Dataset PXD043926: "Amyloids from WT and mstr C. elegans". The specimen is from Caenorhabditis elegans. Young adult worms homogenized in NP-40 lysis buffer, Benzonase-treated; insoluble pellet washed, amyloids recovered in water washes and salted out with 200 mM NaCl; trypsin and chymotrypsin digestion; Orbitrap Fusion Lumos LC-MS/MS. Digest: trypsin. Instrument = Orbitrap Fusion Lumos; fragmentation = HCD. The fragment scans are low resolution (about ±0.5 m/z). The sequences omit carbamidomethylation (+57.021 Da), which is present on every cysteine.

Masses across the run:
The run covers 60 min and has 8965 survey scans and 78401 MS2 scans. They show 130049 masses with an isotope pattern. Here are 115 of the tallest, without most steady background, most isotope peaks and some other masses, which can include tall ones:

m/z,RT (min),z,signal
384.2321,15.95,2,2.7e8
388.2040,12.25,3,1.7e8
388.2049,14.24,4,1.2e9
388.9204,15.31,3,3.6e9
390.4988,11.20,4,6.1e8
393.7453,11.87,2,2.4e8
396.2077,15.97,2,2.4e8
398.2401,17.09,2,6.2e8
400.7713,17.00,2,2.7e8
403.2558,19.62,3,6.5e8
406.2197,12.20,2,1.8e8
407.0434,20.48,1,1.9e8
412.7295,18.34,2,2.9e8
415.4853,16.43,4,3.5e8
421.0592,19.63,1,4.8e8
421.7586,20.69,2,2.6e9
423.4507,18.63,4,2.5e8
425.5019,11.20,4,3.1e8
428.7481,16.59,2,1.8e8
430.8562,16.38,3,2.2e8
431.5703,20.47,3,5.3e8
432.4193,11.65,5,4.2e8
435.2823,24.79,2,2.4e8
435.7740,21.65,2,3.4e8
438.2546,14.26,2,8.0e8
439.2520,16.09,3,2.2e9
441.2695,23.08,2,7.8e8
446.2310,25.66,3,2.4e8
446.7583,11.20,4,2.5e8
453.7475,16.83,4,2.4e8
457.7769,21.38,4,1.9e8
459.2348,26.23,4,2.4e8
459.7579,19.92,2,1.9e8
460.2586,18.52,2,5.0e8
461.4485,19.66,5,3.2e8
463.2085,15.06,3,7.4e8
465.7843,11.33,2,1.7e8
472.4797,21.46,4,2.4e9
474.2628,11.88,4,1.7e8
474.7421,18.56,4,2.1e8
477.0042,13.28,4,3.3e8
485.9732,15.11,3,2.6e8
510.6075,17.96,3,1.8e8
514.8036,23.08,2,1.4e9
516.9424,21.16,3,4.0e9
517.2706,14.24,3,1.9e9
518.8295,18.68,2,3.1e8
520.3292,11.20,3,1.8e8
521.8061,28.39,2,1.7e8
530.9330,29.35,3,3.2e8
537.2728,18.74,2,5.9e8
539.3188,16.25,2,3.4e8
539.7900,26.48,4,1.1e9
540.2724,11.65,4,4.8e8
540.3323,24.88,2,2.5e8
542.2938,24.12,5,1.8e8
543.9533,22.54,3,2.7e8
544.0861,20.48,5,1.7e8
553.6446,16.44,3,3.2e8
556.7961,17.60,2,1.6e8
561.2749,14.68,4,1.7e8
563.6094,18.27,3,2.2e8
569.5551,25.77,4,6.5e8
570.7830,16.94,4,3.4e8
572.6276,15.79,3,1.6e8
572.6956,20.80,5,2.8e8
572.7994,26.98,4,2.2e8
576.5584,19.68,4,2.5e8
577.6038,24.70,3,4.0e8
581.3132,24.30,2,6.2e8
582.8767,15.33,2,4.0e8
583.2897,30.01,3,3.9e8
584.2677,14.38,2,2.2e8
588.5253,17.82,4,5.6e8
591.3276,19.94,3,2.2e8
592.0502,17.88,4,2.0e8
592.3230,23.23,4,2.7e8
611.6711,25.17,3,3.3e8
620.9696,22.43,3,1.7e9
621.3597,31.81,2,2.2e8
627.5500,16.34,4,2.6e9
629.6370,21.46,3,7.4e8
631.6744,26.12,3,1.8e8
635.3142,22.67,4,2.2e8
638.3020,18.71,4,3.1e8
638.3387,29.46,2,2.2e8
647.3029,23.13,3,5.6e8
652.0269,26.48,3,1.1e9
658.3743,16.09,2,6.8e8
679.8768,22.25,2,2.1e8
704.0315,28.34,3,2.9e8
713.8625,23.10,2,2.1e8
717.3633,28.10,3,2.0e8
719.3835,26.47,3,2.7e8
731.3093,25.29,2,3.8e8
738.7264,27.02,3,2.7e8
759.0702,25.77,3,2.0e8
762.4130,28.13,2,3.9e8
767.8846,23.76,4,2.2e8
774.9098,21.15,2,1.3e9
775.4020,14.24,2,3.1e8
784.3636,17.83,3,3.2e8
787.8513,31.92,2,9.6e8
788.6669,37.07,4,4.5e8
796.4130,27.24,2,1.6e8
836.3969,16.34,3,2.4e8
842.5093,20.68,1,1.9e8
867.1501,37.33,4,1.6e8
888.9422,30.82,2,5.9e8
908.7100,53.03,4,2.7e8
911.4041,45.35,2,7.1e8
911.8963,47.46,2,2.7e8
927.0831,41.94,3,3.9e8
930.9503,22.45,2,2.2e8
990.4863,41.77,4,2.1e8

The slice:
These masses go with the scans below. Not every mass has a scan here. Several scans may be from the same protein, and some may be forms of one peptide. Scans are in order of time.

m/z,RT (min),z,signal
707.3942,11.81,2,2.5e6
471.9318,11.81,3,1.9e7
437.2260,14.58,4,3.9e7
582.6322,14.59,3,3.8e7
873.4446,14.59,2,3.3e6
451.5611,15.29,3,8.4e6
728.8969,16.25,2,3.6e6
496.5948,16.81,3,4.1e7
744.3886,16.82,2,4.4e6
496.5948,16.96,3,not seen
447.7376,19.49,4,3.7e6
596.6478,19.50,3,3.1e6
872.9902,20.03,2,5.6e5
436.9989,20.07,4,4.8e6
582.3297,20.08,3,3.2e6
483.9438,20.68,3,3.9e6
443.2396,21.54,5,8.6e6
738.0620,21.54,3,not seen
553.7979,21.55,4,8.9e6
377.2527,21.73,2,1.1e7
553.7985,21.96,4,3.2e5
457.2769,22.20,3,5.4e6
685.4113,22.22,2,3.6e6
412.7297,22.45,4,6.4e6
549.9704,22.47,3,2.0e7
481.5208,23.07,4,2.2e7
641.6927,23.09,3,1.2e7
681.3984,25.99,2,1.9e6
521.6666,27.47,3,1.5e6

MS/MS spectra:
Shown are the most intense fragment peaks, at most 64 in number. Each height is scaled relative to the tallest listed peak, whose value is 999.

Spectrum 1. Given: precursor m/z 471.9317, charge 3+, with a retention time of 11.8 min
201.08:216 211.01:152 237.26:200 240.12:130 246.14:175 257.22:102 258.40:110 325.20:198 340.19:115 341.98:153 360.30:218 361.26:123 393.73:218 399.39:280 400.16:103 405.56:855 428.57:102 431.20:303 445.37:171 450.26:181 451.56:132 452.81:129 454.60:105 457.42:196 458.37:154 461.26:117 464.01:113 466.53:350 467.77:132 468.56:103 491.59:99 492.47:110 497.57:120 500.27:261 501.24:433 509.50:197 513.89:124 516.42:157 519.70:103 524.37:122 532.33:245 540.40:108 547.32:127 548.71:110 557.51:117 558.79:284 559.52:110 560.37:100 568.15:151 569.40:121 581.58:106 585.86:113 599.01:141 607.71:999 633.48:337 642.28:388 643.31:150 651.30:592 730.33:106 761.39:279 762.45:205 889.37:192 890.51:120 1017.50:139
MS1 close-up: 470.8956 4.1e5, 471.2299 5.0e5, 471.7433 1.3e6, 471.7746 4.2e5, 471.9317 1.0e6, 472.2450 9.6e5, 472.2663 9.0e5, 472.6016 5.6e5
Plausible peptides:
1. ISPVQKQTTAGQR 99%
Fragment annotation: y11^2+ at 607.71, y11^3+ at 405.56, y12^2+ at 651.30, y6 at 633.48, y4 at 431.20, y10^2+ at 558.79, y7 at 761.39, y5 at 532.33, y3 at 360.30, b2 at 201.08, y9^2+ at 509.50, y8^2+ at 445.37, y9 at 1017.50, b9^2+ at 492.47

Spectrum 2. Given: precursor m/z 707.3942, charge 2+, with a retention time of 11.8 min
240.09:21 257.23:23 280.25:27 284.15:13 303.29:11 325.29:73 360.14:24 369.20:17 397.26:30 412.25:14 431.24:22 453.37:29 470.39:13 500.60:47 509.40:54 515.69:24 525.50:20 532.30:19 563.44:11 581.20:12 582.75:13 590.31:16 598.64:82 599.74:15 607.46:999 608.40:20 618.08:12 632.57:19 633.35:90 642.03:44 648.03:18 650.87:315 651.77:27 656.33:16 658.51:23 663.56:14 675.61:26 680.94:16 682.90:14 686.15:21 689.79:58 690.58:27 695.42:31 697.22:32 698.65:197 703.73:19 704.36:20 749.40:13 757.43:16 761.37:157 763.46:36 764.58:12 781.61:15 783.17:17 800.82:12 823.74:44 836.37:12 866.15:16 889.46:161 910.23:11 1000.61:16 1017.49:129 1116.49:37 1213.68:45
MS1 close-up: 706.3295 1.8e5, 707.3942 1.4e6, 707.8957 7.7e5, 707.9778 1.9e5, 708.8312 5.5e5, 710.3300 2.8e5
The same neutral mass as scan 1, at another charge and at about the same time. Recurring here: that scan's y4, y5, y6, y7, y9, y9^2+, y11^2+ and y12^2+.
Plausible peptides:
1. ISPVQKQTTAGQR 99%
Fragment annotation: y11^2+ at 607.46, y12^2+ at 650.87, prec-18^2+ at 698.65, y8 at 889.46, y7 at 761.37, y9 at 1017.49, y6 at 633.35, y11-18^2+ at 598.64, y9^2+ at 509.40, y11 at 1213.68, y10 at 1116.49, b7-18 at 763.46, b4 at 397.26, b3-18 at 280.25, y3 at 360.14, y4 at 431.24, y5 at 532.30, b7-18 13C at 764.58

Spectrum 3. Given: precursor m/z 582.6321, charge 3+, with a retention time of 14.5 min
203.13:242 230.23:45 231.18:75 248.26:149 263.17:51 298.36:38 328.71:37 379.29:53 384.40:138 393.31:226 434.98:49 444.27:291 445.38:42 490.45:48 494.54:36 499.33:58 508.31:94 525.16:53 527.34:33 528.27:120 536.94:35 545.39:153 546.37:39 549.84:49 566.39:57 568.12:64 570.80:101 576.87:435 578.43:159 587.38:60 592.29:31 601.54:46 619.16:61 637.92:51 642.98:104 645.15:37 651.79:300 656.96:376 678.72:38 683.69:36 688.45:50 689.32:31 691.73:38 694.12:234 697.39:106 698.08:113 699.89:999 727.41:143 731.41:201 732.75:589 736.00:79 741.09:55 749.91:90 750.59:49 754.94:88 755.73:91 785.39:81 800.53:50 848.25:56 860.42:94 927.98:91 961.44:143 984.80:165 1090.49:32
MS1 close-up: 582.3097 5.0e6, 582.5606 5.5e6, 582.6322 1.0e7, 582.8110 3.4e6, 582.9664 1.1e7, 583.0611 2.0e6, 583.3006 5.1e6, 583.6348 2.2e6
Plausible peptides:
1. AGRGGEKETEWTPVTK 99%
Fragment annotation: prec-18^3+ at 576.87, b12^2+ at 651.79, y4 at 444.27, b8^2+ at 393.31, y6 at 731.41, y5 at 545.39, y2 at 248.26, y8 at 961.44, b8-18^2+ at 384.40, b6 at 528.27, b12-18^2+ at 642.98, b10^2+ at 508.31, y7 at 860.42, b14^2+ at 749.91, b8 at 785.39, y2-17 at 231.18, y2-18 at 230.23, y4 13C at 445.38, y5 13C at 546.37, b7^2+ at 328.71, y5-18 at 527.34, y9 at 1090.49, b11-18^2+ at 592.29

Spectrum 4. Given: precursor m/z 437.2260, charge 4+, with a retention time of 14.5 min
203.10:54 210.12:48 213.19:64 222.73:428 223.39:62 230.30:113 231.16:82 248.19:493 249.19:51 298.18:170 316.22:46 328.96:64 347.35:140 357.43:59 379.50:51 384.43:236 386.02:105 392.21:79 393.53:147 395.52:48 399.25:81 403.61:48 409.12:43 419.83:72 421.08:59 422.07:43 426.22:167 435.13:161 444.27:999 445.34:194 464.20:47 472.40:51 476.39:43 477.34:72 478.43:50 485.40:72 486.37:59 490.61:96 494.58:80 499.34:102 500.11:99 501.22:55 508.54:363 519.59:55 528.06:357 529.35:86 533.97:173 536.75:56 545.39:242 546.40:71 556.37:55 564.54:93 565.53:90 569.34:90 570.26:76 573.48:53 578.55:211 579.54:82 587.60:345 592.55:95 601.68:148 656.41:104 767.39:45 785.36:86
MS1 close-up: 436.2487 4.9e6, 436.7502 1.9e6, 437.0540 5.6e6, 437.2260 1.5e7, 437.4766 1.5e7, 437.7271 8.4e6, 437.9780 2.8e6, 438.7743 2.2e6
Same neutral mass as scan 3, at another charge and at about the same time. The peaks in common include scan 3's b8, b8^2+, b10^2+, y2, y4 and y5.
Plausible peptides:
1. AGRGGEKETEWTPVTK 99%
Fragment annotation: y4 at 444.27, y2 at 248.19, y4^2+ at 222.73, b10^2+ at 508.54, y5 at 545.39, b8-18^2+ at 384.43, y4 13C at 445.34, b8^2+ at 393.53, y3 at 347.35, b7 at 656.41, b10-18^2+ at 499.34, b11-18^2+ at 592.55, b8 at 785.36, b5 at 399.25, y5 13C at 546.40, b8-18 at 767.39

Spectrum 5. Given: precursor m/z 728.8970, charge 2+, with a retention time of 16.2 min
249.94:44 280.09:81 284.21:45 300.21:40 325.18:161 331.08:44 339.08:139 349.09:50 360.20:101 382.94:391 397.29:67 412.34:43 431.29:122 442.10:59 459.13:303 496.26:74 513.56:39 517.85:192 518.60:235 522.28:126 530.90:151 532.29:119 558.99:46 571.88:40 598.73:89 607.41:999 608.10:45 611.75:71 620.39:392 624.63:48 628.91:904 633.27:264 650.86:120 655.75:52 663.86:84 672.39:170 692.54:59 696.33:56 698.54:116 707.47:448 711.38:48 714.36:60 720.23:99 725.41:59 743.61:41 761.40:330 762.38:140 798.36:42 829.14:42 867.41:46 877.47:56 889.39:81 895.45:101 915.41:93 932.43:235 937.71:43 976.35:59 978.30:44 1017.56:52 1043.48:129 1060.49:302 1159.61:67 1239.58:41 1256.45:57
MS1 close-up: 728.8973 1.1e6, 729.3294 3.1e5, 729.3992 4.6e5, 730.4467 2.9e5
Against scan 2, the neutral mass is about 43.01 Da heavier. Recurring here: that scan's b4, y3, y4, y5, y6 and y7. Shifted by that mass, divided by the ion's charge: scan 2's y8 to 932.43, y9 to 1060.49, y9^2+ to 530.90, y10 to 1159.61, y11^2+ to 628.91.
Plausible peptides:
1. ISPVQK(+43.01)QTTAGQR 90%
Fragment annotation: y11^2+ at 628.91, y7 at 761.40, y9 at 1060.49, y6 at 633.27, y8 at 932.43, y12^2+ at 672.39, y9^2+ at 530.90, y7 13C at 762.38, y9-17 at 1043.48, y4 at 431.29, y5 at 532.29, y3 at 360.20, prec-18^2+ at 720.23, y8-17 at 915.41, b3-18 at 280.09, y10 at 1159.61, b4 at 397.29, b6 at 696.33, y11-17 at 1239.58

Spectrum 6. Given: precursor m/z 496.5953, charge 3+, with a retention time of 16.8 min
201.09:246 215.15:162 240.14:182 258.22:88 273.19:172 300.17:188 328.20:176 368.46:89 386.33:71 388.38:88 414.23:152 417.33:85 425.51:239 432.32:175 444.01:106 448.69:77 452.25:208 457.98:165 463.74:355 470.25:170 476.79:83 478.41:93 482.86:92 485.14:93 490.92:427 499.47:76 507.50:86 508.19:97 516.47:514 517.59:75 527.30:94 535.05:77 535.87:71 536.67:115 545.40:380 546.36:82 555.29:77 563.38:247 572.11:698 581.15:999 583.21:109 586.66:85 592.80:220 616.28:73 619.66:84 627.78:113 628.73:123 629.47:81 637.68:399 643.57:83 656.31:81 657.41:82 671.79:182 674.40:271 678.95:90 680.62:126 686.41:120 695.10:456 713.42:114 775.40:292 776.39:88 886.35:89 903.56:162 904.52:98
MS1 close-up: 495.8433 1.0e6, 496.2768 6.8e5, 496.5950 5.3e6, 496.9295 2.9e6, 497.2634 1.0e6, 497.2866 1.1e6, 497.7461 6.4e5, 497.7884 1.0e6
Plausible peptides:
1. (+42.01)-GDIEKQTEIREK 99%
Fragment annotation: y9^2+ at 581.15, y8^2+ at 516.47, y11^2+ at 695.10, prec-18^3+ at 490.92, y10^2+ at 637.68, y4 at 545.40, y6 at 775.40, y5 at 674.40, y7^2+ at 452.25, a3 at 300.17, b3 at 328.20, y3 at 432.32, y4^2+ at 273.19, b2 at 215.15, y7 at 903.56, b6 at 713.42, y7 13C at 904.52, y6^2+ at 388.38, y2-18 at 258.22, y6 13C at 776.39, y4 13C at 546.36, y5-17 at 657.41

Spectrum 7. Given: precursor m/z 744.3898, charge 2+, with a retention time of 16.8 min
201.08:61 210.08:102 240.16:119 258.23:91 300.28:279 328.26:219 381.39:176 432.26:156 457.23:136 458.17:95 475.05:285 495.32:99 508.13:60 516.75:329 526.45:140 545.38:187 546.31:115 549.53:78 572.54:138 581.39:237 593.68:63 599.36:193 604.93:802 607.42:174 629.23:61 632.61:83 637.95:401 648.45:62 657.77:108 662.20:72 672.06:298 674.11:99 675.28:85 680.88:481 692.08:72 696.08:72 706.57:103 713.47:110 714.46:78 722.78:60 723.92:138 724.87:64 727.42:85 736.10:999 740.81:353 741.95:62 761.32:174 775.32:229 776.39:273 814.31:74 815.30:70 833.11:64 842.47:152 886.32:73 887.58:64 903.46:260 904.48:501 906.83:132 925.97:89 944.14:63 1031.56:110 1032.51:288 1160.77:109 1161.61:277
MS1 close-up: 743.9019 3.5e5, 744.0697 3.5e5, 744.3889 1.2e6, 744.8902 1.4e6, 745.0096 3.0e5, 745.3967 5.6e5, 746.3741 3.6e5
The same neutral mass as scan 6, at another charge and at about the same time. The peaks in common include that scan's b3, b6, y3, y4, y6, y7 and y8^2+.
Plausible peptides:
1. (+42.01)-GDIEKQTEIREK 99%
Fragment annotation: y8^2+ at 516.75, a3 at 300.28, y7 at 903.46, y6 at 775.32, b3 at 328.26, y4 at 545.38, y3 at 432.26, b4 at 457.23, y8 at 1031.56, b6 at 713.47, y9 at 1160.77, y2-18 at 258.23, b7 at 814.31

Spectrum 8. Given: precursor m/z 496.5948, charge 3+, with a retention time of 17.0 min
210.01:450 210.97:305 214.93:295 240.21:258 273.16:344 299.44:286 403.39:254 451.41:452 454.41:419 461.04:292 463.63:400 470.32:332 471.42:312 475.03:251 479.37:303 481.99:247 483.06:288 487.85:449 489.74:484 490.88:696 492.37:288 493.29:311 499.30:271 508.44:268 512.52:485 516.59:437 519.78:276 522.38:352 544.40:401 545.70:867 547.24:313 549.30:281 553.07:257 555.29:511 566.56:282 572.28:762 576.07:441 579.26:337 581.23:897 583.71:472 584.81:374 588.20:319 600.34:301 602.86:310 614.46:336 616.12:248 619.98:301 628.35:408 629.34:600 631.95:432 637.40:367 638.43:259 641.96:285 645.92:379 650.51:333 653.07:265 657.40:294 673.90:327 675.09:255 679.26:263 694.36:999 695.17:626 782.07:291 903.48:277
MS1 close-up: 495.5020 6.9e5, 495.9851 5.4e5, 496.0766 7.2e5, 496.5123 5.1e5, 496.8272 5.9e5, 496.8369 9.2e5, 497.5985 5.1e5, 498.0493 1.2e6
Same precursor as scan 6 and at about the same time. Recurring here: scan 6's b2, y7, y8^2+, y9^2+ and y10^2+.
Plausible peptides:
1. (+42.01)-GDIEKQTEIREK 95%
Fragment annotation: y9^2+ at 581.23, prec-18^3+ at 490.88, y8^2+ at 516.59, y10^2+ at 637.40, b2 at 214.93, y5-17 at 657.40, y7 at 903.48, b9-18^2+ at 519.78

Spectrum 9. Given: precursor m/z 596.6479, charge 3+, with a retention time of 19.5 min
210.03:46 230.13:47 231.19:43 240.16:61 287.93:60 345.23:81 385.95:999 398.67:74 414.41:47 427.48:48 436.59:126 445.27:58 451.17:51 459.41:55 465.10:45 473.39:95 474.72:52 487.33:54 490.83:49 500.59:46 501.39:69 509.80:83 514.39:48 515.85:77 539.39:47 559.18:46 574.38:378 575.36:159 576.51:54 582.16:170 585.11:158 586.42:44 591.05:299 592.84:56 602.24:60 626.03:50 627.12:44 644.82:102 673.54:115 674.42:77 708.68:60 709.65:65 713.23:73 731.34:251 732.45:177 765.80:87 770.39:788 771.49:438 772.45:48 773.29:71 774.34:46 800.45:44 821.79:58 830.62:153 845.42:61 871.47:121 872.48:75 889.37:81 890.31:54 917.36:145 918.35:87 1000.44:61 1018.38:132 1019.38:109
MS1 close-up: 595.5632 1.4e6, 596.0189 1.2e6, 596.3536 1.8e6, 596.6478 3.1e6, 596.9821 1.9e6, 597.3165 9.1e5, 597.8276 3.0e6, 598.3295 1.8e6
Plausible peptides:
1. GGEKETEWTPVTKLGR 99%
Fragment annotation: y7^2+ at 385.95, y7 at 770.39, y7 13C at 771.49, y5 at 574.38, prec-18^3+ at 591.05, b7 at 731.34, y5 13C at 575.36, y10-18^2+ or b6-17 at 585.11, b8 at 917.36, b9 at 1018.38, y8^2+ at 436.59, y8 at 871.47, y6 at 673.54, b9 13C at 1019.38, y11^2+ at 644.82, y4 at 473.39, b8 13C at 918.35, b9^2+ at 509.80, y3 at 345.23, y8 13C at 872.48, b9-18 at 1000.44, b6 at 602.24, b8^2+ at 459.41

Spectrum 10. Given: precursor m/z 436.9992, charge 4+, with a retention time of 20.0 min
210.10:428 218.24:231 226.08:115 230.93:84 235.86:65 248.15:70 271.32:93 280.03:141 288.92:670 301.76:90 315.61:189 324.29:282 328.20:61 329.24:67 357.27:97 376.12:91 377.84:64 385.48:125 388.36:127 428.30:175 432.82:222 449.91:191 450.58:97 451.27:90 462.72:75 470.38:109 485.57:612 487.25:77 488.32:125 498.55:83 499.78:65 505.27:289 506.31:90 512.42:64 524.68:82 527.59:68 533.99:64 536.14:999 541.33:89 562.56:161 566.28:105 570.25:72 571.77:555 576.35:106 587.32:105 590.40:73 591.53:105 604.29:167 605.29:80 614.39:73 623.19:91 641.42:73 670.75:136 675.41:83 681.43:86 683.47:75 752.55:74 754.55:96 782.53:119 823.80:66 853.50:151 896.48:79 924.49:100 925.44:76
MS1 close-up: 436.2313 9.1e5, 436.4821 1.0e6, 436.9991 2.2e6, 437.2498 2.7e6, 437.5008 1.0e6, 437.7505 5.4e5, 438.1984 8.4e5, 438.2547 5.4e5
Plausible peptides:
1. CSKEVATAIRGAIVAAK 99%
Fragment annotation: y11^2+ at 536.14, y10^2+ at 485.57, y12^2+ at 571.77, b4 at 505.27, y2 at 218.24, prec-18^4+ at 432.82, y9^2+ at 449.91, b5 at 604.29, y4 at 388.36, a5 at 576.35, b11^2+ or b5-17 at 587.32, b12^2+ at 623.19, b3 at 376.12, b4 13C at 506.31, b6 at 675.41, b5 13C at 605.29, b4-18 at 487.25, b2 at 248.15

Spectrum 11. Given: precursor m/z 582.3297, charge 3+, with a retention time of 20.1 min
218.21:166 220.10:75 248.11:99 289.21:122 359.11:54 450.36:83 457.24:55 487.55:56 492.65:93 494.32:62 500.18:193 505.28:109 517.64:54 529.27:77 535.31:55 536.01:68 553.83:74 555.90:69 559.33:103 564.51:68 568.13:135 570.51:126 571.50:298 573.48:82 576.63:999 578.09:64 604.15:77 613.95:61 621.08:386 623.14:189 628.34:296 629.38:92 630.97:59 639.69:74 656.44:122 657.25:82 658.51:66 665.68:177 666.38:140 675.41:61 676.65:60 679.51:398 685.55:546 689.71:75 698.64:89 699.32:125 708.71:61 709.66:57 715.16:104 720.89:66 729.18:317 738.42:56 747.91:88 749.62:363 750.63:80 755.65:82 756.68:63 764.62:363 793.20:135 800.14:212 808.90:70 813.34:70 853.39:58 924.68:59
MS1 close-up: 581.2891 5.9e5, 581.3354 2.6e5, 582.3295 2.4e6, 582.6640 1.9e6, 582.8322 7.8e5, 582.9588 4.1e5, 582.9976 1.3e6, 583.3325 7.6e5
The same neutral mass as scan 10, at another charge and at about the same time. Recurring here: that scan's b2, b4, b6, b12^2+, y2, y11^2+ and y12^2+.
Plausible peptides:
1. CSKEVATAIRGAIVAAK 99%
Fragment annotation: prec-18^3+ at 576.63, y14^2+ at 685.55, b13^2+ at 679.51, y13^2+ at 621.08, y15^2+ at 749.62, b15^2+ at 764.62, b14^2+ at 729.18, y12^2+ at 571.50, b16^2+ at 800.14, y15^3+ at 500.18, b12^2+ at 623.14, y2 at 218.21, y16^2+ at 793.20, y3 at 289.21, b4 at 505.28, b2 at 248.11, b15-18^2+ at 755.65, a2 at 220.10, y11^2+ at 536.01, b6 at 675.41

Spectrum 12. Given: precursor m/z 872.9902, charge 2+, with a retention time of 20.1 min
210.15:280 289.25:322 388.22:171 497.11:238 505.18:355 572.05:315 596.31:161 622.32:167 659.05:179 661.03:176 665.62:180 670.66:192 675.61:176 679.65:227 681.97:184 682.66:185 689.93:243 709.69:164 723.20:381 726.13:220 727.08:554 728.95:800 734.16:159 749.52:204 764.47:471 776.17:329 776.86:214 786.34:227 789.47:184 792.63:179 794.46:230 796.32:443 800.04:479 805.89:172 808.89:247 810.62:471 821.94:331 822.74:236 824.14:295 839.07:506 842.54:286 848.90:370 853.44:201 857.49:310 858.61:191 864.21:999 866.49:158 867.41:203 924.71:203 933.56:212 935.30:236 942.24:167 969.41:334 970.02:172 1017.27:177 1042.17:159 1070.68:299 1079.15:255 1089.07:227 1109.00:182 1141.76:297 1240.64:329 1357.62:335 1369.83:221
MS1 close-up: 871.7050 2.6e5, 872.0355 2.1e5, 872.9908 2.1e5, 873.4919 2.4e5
Same neutral mass as scan 11, at another charge and at about the same time. The peaks in common include that scan's b4, b14^2+, b15^2+, b16^2+, y3 and y15^2+.
Plausible peptides:
1. CSKEVATAIRGAIVAAK 99%
Fragment annotation: prec-18^2+ at 864.21, b14^2+ at 728.95, b16^2+ at 800.04, b15^2+ at 764.47, b4 at 505.18, b13 at 1357.62, y10 at 969.41, b7 at 776.17, y13 at 1240.64, y3 at 289.25, y6 at 572.05, y11 at 1070.68, y12 at 1141.76, y14 at 1369.83, y15^2+ at 749.52, y4 at 388.22, b9-18 at 942.24

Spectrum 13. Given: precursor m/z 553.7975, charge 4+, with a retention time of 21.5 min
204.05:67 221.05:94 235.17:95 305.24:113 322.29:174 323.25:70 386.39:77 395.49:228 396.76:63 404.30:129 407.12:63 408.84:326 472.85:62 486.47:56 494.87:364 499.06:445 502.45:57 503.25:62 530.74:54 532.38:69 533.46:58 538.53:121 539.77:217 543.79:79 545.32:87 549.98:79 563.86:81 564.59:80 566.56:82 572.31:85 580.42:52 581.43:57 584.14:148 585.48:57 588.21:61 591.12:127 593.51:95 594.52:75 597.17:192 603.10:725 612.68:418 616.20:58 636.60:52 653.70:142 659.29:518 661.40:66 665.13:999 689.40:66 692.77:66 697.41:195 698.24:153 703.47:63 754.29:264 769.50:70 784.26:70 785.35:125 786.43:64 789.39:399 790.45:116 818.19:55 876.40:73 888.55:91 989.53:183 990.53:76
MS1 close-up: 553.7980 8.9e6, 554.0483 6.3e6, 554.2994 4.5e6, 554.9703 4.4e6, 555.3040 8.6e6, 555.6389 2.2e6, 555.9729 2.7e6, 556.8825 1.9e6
Plausible peptides:
1. GYWGNKIGLPHTVPCKVTGK 99%
Fragment annotation: y18^3+ at 665.13, y11^2+ or b11^2+ at 612.68, y7 at 789.39, y11^3+ or b11^3+ at 408.84, y14^2+ at 754.29, y7^2+ at 395.49, y13^2+ at 697.41, y9 or b9 at 989.53, y4 at 404.30, y7 13C at 790.45, y3 at 305.24, b2 at 221.05, y8 at 888.55, y10^2+ at 563.86, b10^2+ at 543.79, b8 at 876.40, y5 at 532.38, b3 at 407.12, y15^2+ at 818.19

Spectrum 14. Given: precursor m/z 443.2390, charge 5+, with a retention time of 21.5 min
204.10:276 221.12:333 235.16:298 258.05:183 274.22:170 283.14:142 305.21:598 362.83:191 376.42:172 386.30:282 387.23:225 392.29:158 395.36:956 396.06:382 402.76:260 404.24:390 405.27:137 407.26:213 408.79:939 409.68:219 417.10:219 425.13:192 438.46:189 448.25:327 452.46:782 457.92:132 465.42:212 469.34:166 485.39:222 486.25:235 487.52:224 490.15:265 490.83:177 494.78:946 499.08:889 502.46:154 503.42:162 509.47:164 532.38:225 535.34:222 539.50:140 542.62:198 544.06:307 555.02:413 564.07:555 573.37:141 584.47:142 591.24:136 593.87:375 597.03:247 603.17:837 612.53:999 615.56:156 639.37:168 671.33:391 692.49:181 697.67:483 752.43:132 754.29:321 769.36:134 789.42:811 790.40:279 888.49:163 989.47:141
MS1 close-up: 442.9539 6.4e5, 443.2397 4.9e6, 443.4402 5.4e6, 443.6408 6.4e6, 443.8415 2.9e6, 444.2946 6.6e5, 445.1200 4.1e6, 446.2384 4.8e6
The same neutral mass as scan 13, in a different charge state and at about the same time. Recurring here: that scan's y4, y5, y7, y7^2+, y8, y10^2+, y13^2+ and y14^2+.
Plausible peptides:
1. GYWGNKIGLPHTVPCKVTGK 99%
Fragment annotation: y11^2+ or b11^2+ at 612.53, y7^2+ at 395.36, y11^3+ or b11^3+ at 408.79, y7 at 789.42, y3 at 305.21, y10^2+ at 564.07, y13^2+ at 697.67, y4 at 404.24, b2 at 221.12, y14^2+ at 754.29, b10^2+ at 544.06, y7 13C at 790.40, y2 at 204.10, y5 at 532.38, b3 at 407.26, y6 at 692.49, y8 at 888.49, b9 or y9 at 989.47, y4 13C at 405.27

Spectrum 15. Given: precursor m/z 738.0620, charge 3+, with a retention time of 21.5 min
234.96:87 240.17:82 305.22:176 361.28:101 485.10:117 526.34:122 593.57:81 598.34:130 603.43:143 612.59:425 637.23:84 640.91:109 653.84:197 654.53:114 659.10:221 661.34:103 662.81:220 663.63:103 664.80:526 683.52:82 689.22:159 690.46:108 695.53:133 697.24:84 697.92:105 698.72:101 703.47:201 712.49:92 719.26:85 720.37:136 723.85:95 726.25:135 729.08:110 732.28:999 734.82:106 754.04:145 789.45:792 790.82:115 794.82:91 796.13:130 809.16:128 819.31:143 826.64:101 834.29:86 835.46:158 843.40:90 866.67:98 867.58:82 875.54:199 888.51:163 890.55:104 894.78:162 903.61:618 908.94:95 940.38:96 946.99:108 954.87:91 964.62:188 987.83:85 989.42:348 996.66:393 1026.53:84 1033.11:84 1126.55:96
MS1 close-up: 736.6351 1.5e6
The same neutral mass as scan 13, in a different charge state and at about the same time. Recurring here: that scan's y3, y7, y8, y13^2+, y14^2+ and y18^3+.
Plausible peptides:
1. GYWGNKIGLPHTVPCKVTGK 99%
Fragment annotation: prec-18^3+ at 732.28, y7 at 789.45, y17^2+ at 903.61, y18^3+ at 664.80, y11^2+ or b11^2+ at 612.59, y18^2+ at 996.66, y9 or b9 at 989.42, b12^2+ at 662.81, y3 at 305.22, y8 at 888.51, y14^2+ at 754.04, b7 at 819.31, y10 at 1126.55, b13^2+ at 712.49, y19^3+ at 719.26, y13^2+ at 697.24

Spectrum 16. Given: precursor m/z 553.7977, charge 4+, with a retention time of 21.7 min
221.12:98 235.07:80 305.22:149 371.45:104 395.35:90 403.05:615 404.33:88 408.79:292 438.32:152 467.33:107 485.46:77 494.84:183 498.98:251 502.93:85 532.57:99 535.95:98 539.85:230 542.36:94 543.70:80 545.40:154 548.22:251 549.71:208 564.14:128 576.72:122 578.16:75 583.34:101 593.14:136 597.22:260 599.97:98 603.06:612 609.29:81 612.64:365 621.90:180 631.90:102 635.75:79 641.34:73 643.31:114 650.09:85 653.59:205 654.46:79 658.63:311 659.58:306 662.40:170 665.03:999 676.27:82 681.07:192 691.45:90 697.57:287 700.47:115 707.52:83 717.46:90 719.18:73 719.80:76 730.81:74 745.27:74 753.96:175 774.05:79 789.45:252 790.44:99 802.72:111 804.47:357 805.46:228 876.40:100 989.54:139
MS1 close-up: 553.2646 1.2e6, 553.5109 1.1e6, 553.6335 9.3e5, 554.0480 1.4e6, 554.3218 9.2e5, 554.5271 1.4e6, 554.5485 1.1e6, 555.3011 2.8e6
The same precursor as scan 13 and at about the same time. Shared peaks include that scan's y3, y4, y7, y7^2+, y10^2+, y13^2+, y14^2+ and y18^3+.
Plausible peptides:
1. GYWGNKIGLPHTVPCKVTGK 99%
Fragment annotation: y18^3+ at 665.03, y17^3+ at 603.06, y11^2+ or b11^2+ at 612.64, y11^3+ or b11^3+ at 408.79, y13^2+ at 697.57, y7 at 789.45, y14^2+ at 753.96, y3 at 305.22, y9 or b9 at 989.54, y10^2+ at 564.14, b8 at 876.40, y7 13C at 790.44, b2 at 221.12, y7^2+ at 395.35, y4 at 404.33, b10^2+ at 543.70, b5 at 578.16, y19^3+ at 719.18

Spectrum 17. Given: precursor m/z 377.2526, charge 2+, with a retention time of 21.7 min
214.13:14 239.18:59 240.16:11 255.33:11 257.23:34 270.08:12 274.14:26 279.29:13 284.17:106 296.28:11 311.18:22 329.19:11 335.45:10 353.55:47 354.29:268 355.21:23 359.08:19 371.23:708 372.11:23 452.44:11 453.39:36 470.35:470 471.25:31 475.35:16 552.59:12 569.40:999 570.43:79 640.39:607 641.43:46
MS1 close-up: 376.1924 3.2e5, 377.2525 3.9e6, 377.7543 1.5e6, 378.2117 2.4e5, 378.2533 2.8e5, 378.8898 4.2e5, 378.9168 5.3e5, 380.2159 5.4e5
Plausible peptides:
1. LAVVPVR 99%
Fragment annotation: y5 at 569.40, y3 at 371.23, y6 at 640.39, y4 at 470.35, y3-17 at 354.29, b3 at 284.17, y5 13C at 570.43, y6 13C at 641.43, y4-17 at 453.39, y2-17 at 257.23, y4 13C at 471.25, y2 at 274.14, y3 13C at 372.11

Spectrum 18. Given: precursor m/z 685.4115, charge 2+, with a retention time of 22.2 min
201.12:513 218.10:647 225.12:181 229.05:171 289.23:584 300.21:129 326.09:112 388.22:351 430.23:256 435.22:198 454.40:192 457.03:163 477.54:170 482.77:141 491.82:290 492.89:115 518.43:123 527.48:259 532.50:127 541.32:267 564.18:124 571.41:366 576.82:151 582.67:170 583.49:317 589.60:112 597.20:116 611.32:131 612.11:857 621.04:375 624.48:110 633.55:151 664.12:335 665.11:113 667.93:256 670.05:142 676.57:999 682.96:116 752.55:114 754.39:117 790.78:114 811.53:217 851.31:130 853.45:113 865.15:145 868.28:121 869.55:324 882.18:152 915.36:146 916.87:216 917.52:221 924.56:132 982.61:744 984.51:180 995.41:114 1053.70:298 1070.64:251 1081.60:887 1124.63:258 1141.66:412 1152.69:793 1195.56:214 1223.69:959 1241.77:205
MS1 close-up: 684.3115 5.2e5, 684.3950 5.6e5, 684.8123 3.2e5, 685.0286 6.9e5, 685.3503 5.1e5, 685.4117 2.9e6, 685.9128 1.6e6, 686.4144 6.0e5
Compared with scan 12, the neutral mass is about 375.16 Da lighter. Recurring here: that scan's y3, y4, y11 and y12. Shifted by that mass, divided by the ion's charge: that scan's b13 to 982.61 (b10 here), b14^2+ to 541.32 (b11^2+ here), b15^2+ to 576.82 (b12^2+ here).
Plausible peptides:
1. EVATAIRGAIVAAK 99%
Fragment annotation: prec-18^2+ at 676.57, b13 at 1223.69, b11 at 1081.60, b12 at 1152.69, b10 at 982.61, y2 at 218.10, y3 at 289.23, a2 at 201.12, y12 at 1141.66, y13^2+ at 621.04, y12^2+ at 571.41, y4 at 388.22, b9 at 869.55, b11^2+ at 541.32, y12-17 or a12 at 1124.63, y11 at 1070.64, b9^2+ at 435.22, b2 at 229.05, b12^2+ at 576.82, b3 at 300.21

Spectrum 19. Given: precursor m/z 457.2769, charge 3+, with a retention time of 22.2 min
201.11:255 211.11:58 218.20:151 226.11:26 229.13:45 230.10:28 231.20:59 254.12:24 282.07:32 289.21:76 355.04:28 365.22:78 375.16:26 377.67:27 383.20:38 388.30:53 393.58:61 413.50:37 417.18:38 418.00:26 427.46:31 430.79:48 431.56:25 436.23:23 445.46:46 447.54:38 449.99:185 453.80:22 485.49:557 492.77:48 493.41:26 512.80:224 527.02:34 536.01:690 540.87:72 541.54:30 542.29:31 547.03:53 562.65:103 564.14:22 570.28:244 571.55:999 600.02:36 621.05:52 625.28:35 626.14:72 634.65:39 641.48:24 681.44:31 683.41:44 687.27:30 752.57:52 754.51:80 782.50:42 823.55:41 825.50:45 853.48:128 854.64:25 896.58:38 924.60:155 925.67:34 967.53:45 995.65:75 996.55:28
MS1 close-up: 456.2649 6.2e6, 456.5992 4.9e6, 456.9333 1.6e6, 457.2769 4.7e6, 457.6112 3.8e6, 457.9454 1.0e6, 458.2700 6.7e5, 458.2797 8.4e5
Same neutral mass as scan 18, at another charge and at about the same time. Shared peaks include scan 18's b2, y2, y3, y4, y12^2+ and y13^2+.
Plausible peptides:
1. EVATAIRGAIVAAK 99%
Fragment annotation: y12^2+ at 571.55, y11^2+ at 536.01, y10^2+ at 485.49, y9^2+ at 449.99, y2 at 218.20, y12-18^2+ at 562.65, y3 at 289.21, b2-18 at 211.11, y4 at 388.30, y13^2+ at 621.05, b2 at 229.13, b4-18 at 383.20

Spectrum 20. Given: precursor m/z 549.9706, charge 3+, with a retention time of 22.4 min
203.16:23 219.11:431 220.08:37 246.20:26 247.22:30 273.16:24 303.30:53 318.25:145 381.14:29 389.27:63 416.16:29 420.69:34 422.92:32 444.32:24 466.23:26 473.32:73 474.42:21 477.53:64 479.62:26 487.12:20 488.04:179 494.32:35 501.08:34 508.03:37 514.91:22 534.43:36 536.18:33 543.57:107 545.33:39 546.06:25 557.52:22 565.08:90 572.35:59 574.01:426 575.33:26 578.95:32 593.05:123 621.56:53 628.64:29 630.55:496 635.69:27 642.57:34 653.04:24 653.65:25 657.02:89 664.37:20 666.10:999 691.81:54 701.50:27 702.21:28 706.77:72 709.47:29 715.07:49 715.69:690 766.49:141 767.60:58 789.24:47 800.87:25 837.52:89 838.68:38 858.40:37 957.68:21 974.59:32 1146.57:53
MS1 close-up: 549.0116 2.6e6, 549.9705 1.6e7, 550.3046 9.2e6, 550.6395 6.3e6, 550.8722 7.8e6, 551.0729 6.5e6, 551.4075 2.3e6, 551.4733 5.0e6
Plausible peptides:
1. AFVAIGDHAGHVGLGVK 99%
Fragment annotation: y14^2+ at 666.10, y15^2+ at 715.69, y13^2+ at 630.55, b2 at 219.11, y12^2+ at 574.01, y10^2+ at 488.04, b3 at 318.25, y8 at 766.49, y12-18^2+ at 565.08, y9 at 837.52, y14-18^2+ at 657.02, y5 at 473.32, b4 at 389.27, y6 at 572.35, y8 13C at 767.60, y3 at 303.30, y12 at 1146.57, y11^2+ at 545.33, y9 13C at 838.68, y10 at 974.59, y7 at 709.47, y2 at 246.20, y5 13C at 474.42

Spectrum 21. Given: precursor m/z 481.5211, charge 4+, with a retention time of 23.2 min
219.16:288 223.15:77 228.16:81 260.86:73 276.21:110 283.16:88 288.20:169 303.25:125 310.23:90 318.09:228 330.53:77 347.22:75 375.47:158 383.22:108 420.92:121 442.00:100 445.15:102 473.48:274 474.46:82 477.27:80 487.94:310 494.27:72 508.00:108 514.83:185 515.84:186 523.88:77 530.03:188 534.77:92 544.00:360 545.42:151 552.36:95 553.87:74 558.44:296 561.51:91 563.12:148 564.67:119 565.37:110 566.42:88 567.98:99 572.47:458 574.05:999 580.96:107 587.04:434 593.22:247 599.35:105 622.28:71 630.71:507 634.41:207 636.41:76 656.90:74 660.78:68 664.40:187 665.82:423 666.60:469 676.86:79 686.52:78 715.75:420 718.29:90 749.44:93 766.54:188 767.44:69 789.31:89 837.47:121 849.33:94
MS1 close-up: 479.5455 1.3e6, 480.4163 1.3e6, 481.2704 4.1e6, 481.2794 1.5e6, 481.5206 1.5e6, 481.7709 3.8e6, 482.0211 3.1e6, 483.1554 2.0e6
Compared with scan 20, the neutral mass is about 275.17 Da heavier. Shared peaks include scan 20's y8, y9, y10^2+, y11^2+, y12^2+, y13^2+, y14^2+ and y15^2+. Moved by the same mass: scan 20's b2 to 494.27 (b4 here), b4 to 664.40 (b6 here).
Plausible peptides:
1. FKAFVAIGDHAGHVGLGVK 99%
Fragment annotation: y12^2+ at 574.05, y13^2+ at 630.71, y6 at 572.47, y14^2+ at 665.82, y15^2+ at 715.75, b10^2+ at 544.00, y10^2+ at 487.94, y5 at 473.48, y8 at 766.54, b6 at 664.40, y11^2+ at 545.42, y3 at 303.25, y9 at 837.47, b2 at 276.21, y16^2+ at 789.31, y5 13C at 474.46, a6 at 636.41, b3 at 347.22, y14-18^2+ at 656.90, b4 at 494.27, y8 13C at 767.44

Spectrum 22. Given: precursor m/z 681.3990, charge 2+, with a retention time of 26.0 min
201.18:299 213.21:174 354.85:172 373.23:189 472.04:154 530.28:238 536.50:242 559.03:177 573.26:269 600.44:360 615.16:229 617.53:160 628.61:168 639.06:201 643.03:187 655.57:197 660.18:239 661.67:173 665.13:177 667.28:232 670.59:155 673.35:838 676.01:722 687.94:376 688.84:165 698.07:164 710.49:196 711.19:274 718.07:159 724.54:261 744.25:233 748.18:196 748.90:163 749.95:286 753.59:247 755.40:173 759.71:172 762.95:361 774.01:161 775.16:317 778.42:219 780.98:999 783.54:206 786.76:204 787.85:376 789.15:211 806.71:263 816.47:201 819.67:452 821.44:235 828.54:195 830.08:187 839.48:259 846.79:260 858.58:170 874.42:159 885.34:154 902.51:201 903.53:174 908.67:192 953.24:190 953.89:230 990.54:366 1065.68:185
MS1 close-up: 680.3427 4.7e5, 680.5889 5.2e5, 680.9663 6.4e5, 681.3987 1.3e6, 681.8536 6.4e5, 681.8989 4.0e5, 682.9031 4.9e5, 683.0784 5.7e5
Plausible peptides: no peptide assigned

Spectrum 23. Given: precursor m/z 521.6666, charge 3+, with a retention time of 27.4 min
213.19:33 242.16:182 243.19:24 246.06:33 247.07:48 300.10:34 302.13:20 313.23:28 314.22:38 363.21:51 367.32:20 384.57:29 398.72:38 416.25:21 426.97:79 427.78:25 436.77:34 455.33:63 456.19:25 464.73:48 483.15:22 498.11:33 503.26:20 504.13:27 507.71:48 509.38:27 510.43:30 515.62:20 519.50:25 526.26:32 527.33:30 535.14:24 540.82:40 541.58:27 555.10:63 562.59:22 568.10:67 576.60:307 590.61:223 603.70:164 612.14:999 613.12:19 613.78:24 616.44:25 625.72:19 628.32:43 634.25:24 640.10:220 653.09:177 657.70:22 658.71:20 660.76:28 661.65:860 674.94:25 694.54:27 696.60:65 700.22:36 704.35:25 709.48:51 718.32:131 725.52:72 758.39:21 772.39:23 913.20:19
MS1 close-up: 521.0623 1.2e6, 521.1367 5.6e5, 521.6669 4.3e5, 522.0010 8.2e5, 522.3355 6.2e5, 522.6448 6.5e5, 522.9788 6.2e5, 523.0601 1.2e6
Plausible peptides:
1. GAIVAAK(+43.01)LAVVPVRR 90%
Fragment annotation: y11^2+ at 612.14, y12^2+ at 661.65, y10^2+ at 576.60, b3 at 242.16, y12-17^2+ at 653.09, y11-17^2+ at 603.70, y13^2+ at 718.32, y6 at 725.52, b6 at 483.15

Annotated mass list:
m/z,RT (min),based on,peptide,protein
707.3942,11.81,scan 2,ISPVQKQTTAGQR,rps-2
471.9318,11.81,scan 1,ISPVQKQTTAGQR,rps-2
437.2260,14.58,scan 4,AGRGGEKETEWTPVTK,rps-2
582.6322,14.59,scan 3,AGRGGEKETEWTPVTK,rps-2
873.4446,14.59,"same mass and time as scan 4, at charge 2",AGRGGEKETEWTPVTK,rps-2
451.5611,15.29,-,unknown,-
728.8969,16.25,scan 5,ISPVQK(+43.01)QTTAGQR,rps-2
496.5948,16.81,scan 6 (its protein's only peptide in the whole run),(+42.01)-GDIEKQTEIREK,rpl-11.2 (rests on one peptide)
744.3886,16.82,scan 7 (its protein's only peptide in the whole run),(+42.01)-GDIEKQTEIREK,rpl-11.2 (rests on one peptide)
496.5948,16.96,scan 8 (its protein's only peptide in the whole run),(+42.01)-GDIEKQTEIREK,rpl-11.2 (rests on one peptide)
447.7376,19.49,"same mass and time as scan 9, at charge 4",GGEKETEWTPVTKLGR,rps-2
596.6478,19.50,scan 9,GGEKETEWTPVTKLGR,rps-2
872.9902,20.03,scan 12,CSKEVATAIRGAIVAAK,rps-2
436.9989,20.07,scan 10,CSKEVATAIRGAIVAAK,rps-2
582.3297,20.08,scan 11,CSKEVATAIRGAIVAAK,rps-2
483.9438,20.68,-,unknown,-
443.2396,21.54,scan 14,GYWGNKIGLPHTVPCKVTGK,rps-2
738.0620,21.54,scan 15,GYWGNKIGLPHTVPCKVTGK,rps-2
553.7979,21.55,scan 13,GYWGNKIGLPHTVPCKVTGK,rps-2
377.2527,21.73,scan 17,LAVVPVR,rps-2
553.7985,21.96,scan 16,GYWGNKIGLPHTVPCKVTGK,rps-2
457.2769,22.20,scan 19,EVATAIRGAIVAAK,rps-2
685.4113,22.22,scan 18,EVATAIRGAIVAAK,rps-2
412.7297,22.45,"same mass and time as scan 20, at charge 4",AFVAIGDHAGHVGLGVK,rps-2
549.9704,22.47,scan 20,AFVAIGDHAGHVGLGVK,rps-2
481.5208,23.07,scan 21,FKAFVAIGDHAGHVGLGVK,rps-2
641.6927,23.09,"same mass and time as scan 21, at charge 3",FKAFVAIGDHAGHVGLGVK,rps-2
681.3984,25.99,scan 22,unknown,-
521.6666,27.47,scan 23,GAIVAAK(+43.01)LAVVPVRR,rps-2

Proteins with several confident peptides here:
- Scans 1, 2, 3, 4, 5, 9, 10, 11, 12, 13, 14, 15, 16, 17, 18, 19, 20, 21 and 23: 10 peptides of Small ribosomal subunit protein uS5 (rps-2, P51403). These scans cover residues 47-65, 105-117 and 120-183 of its 272 residues.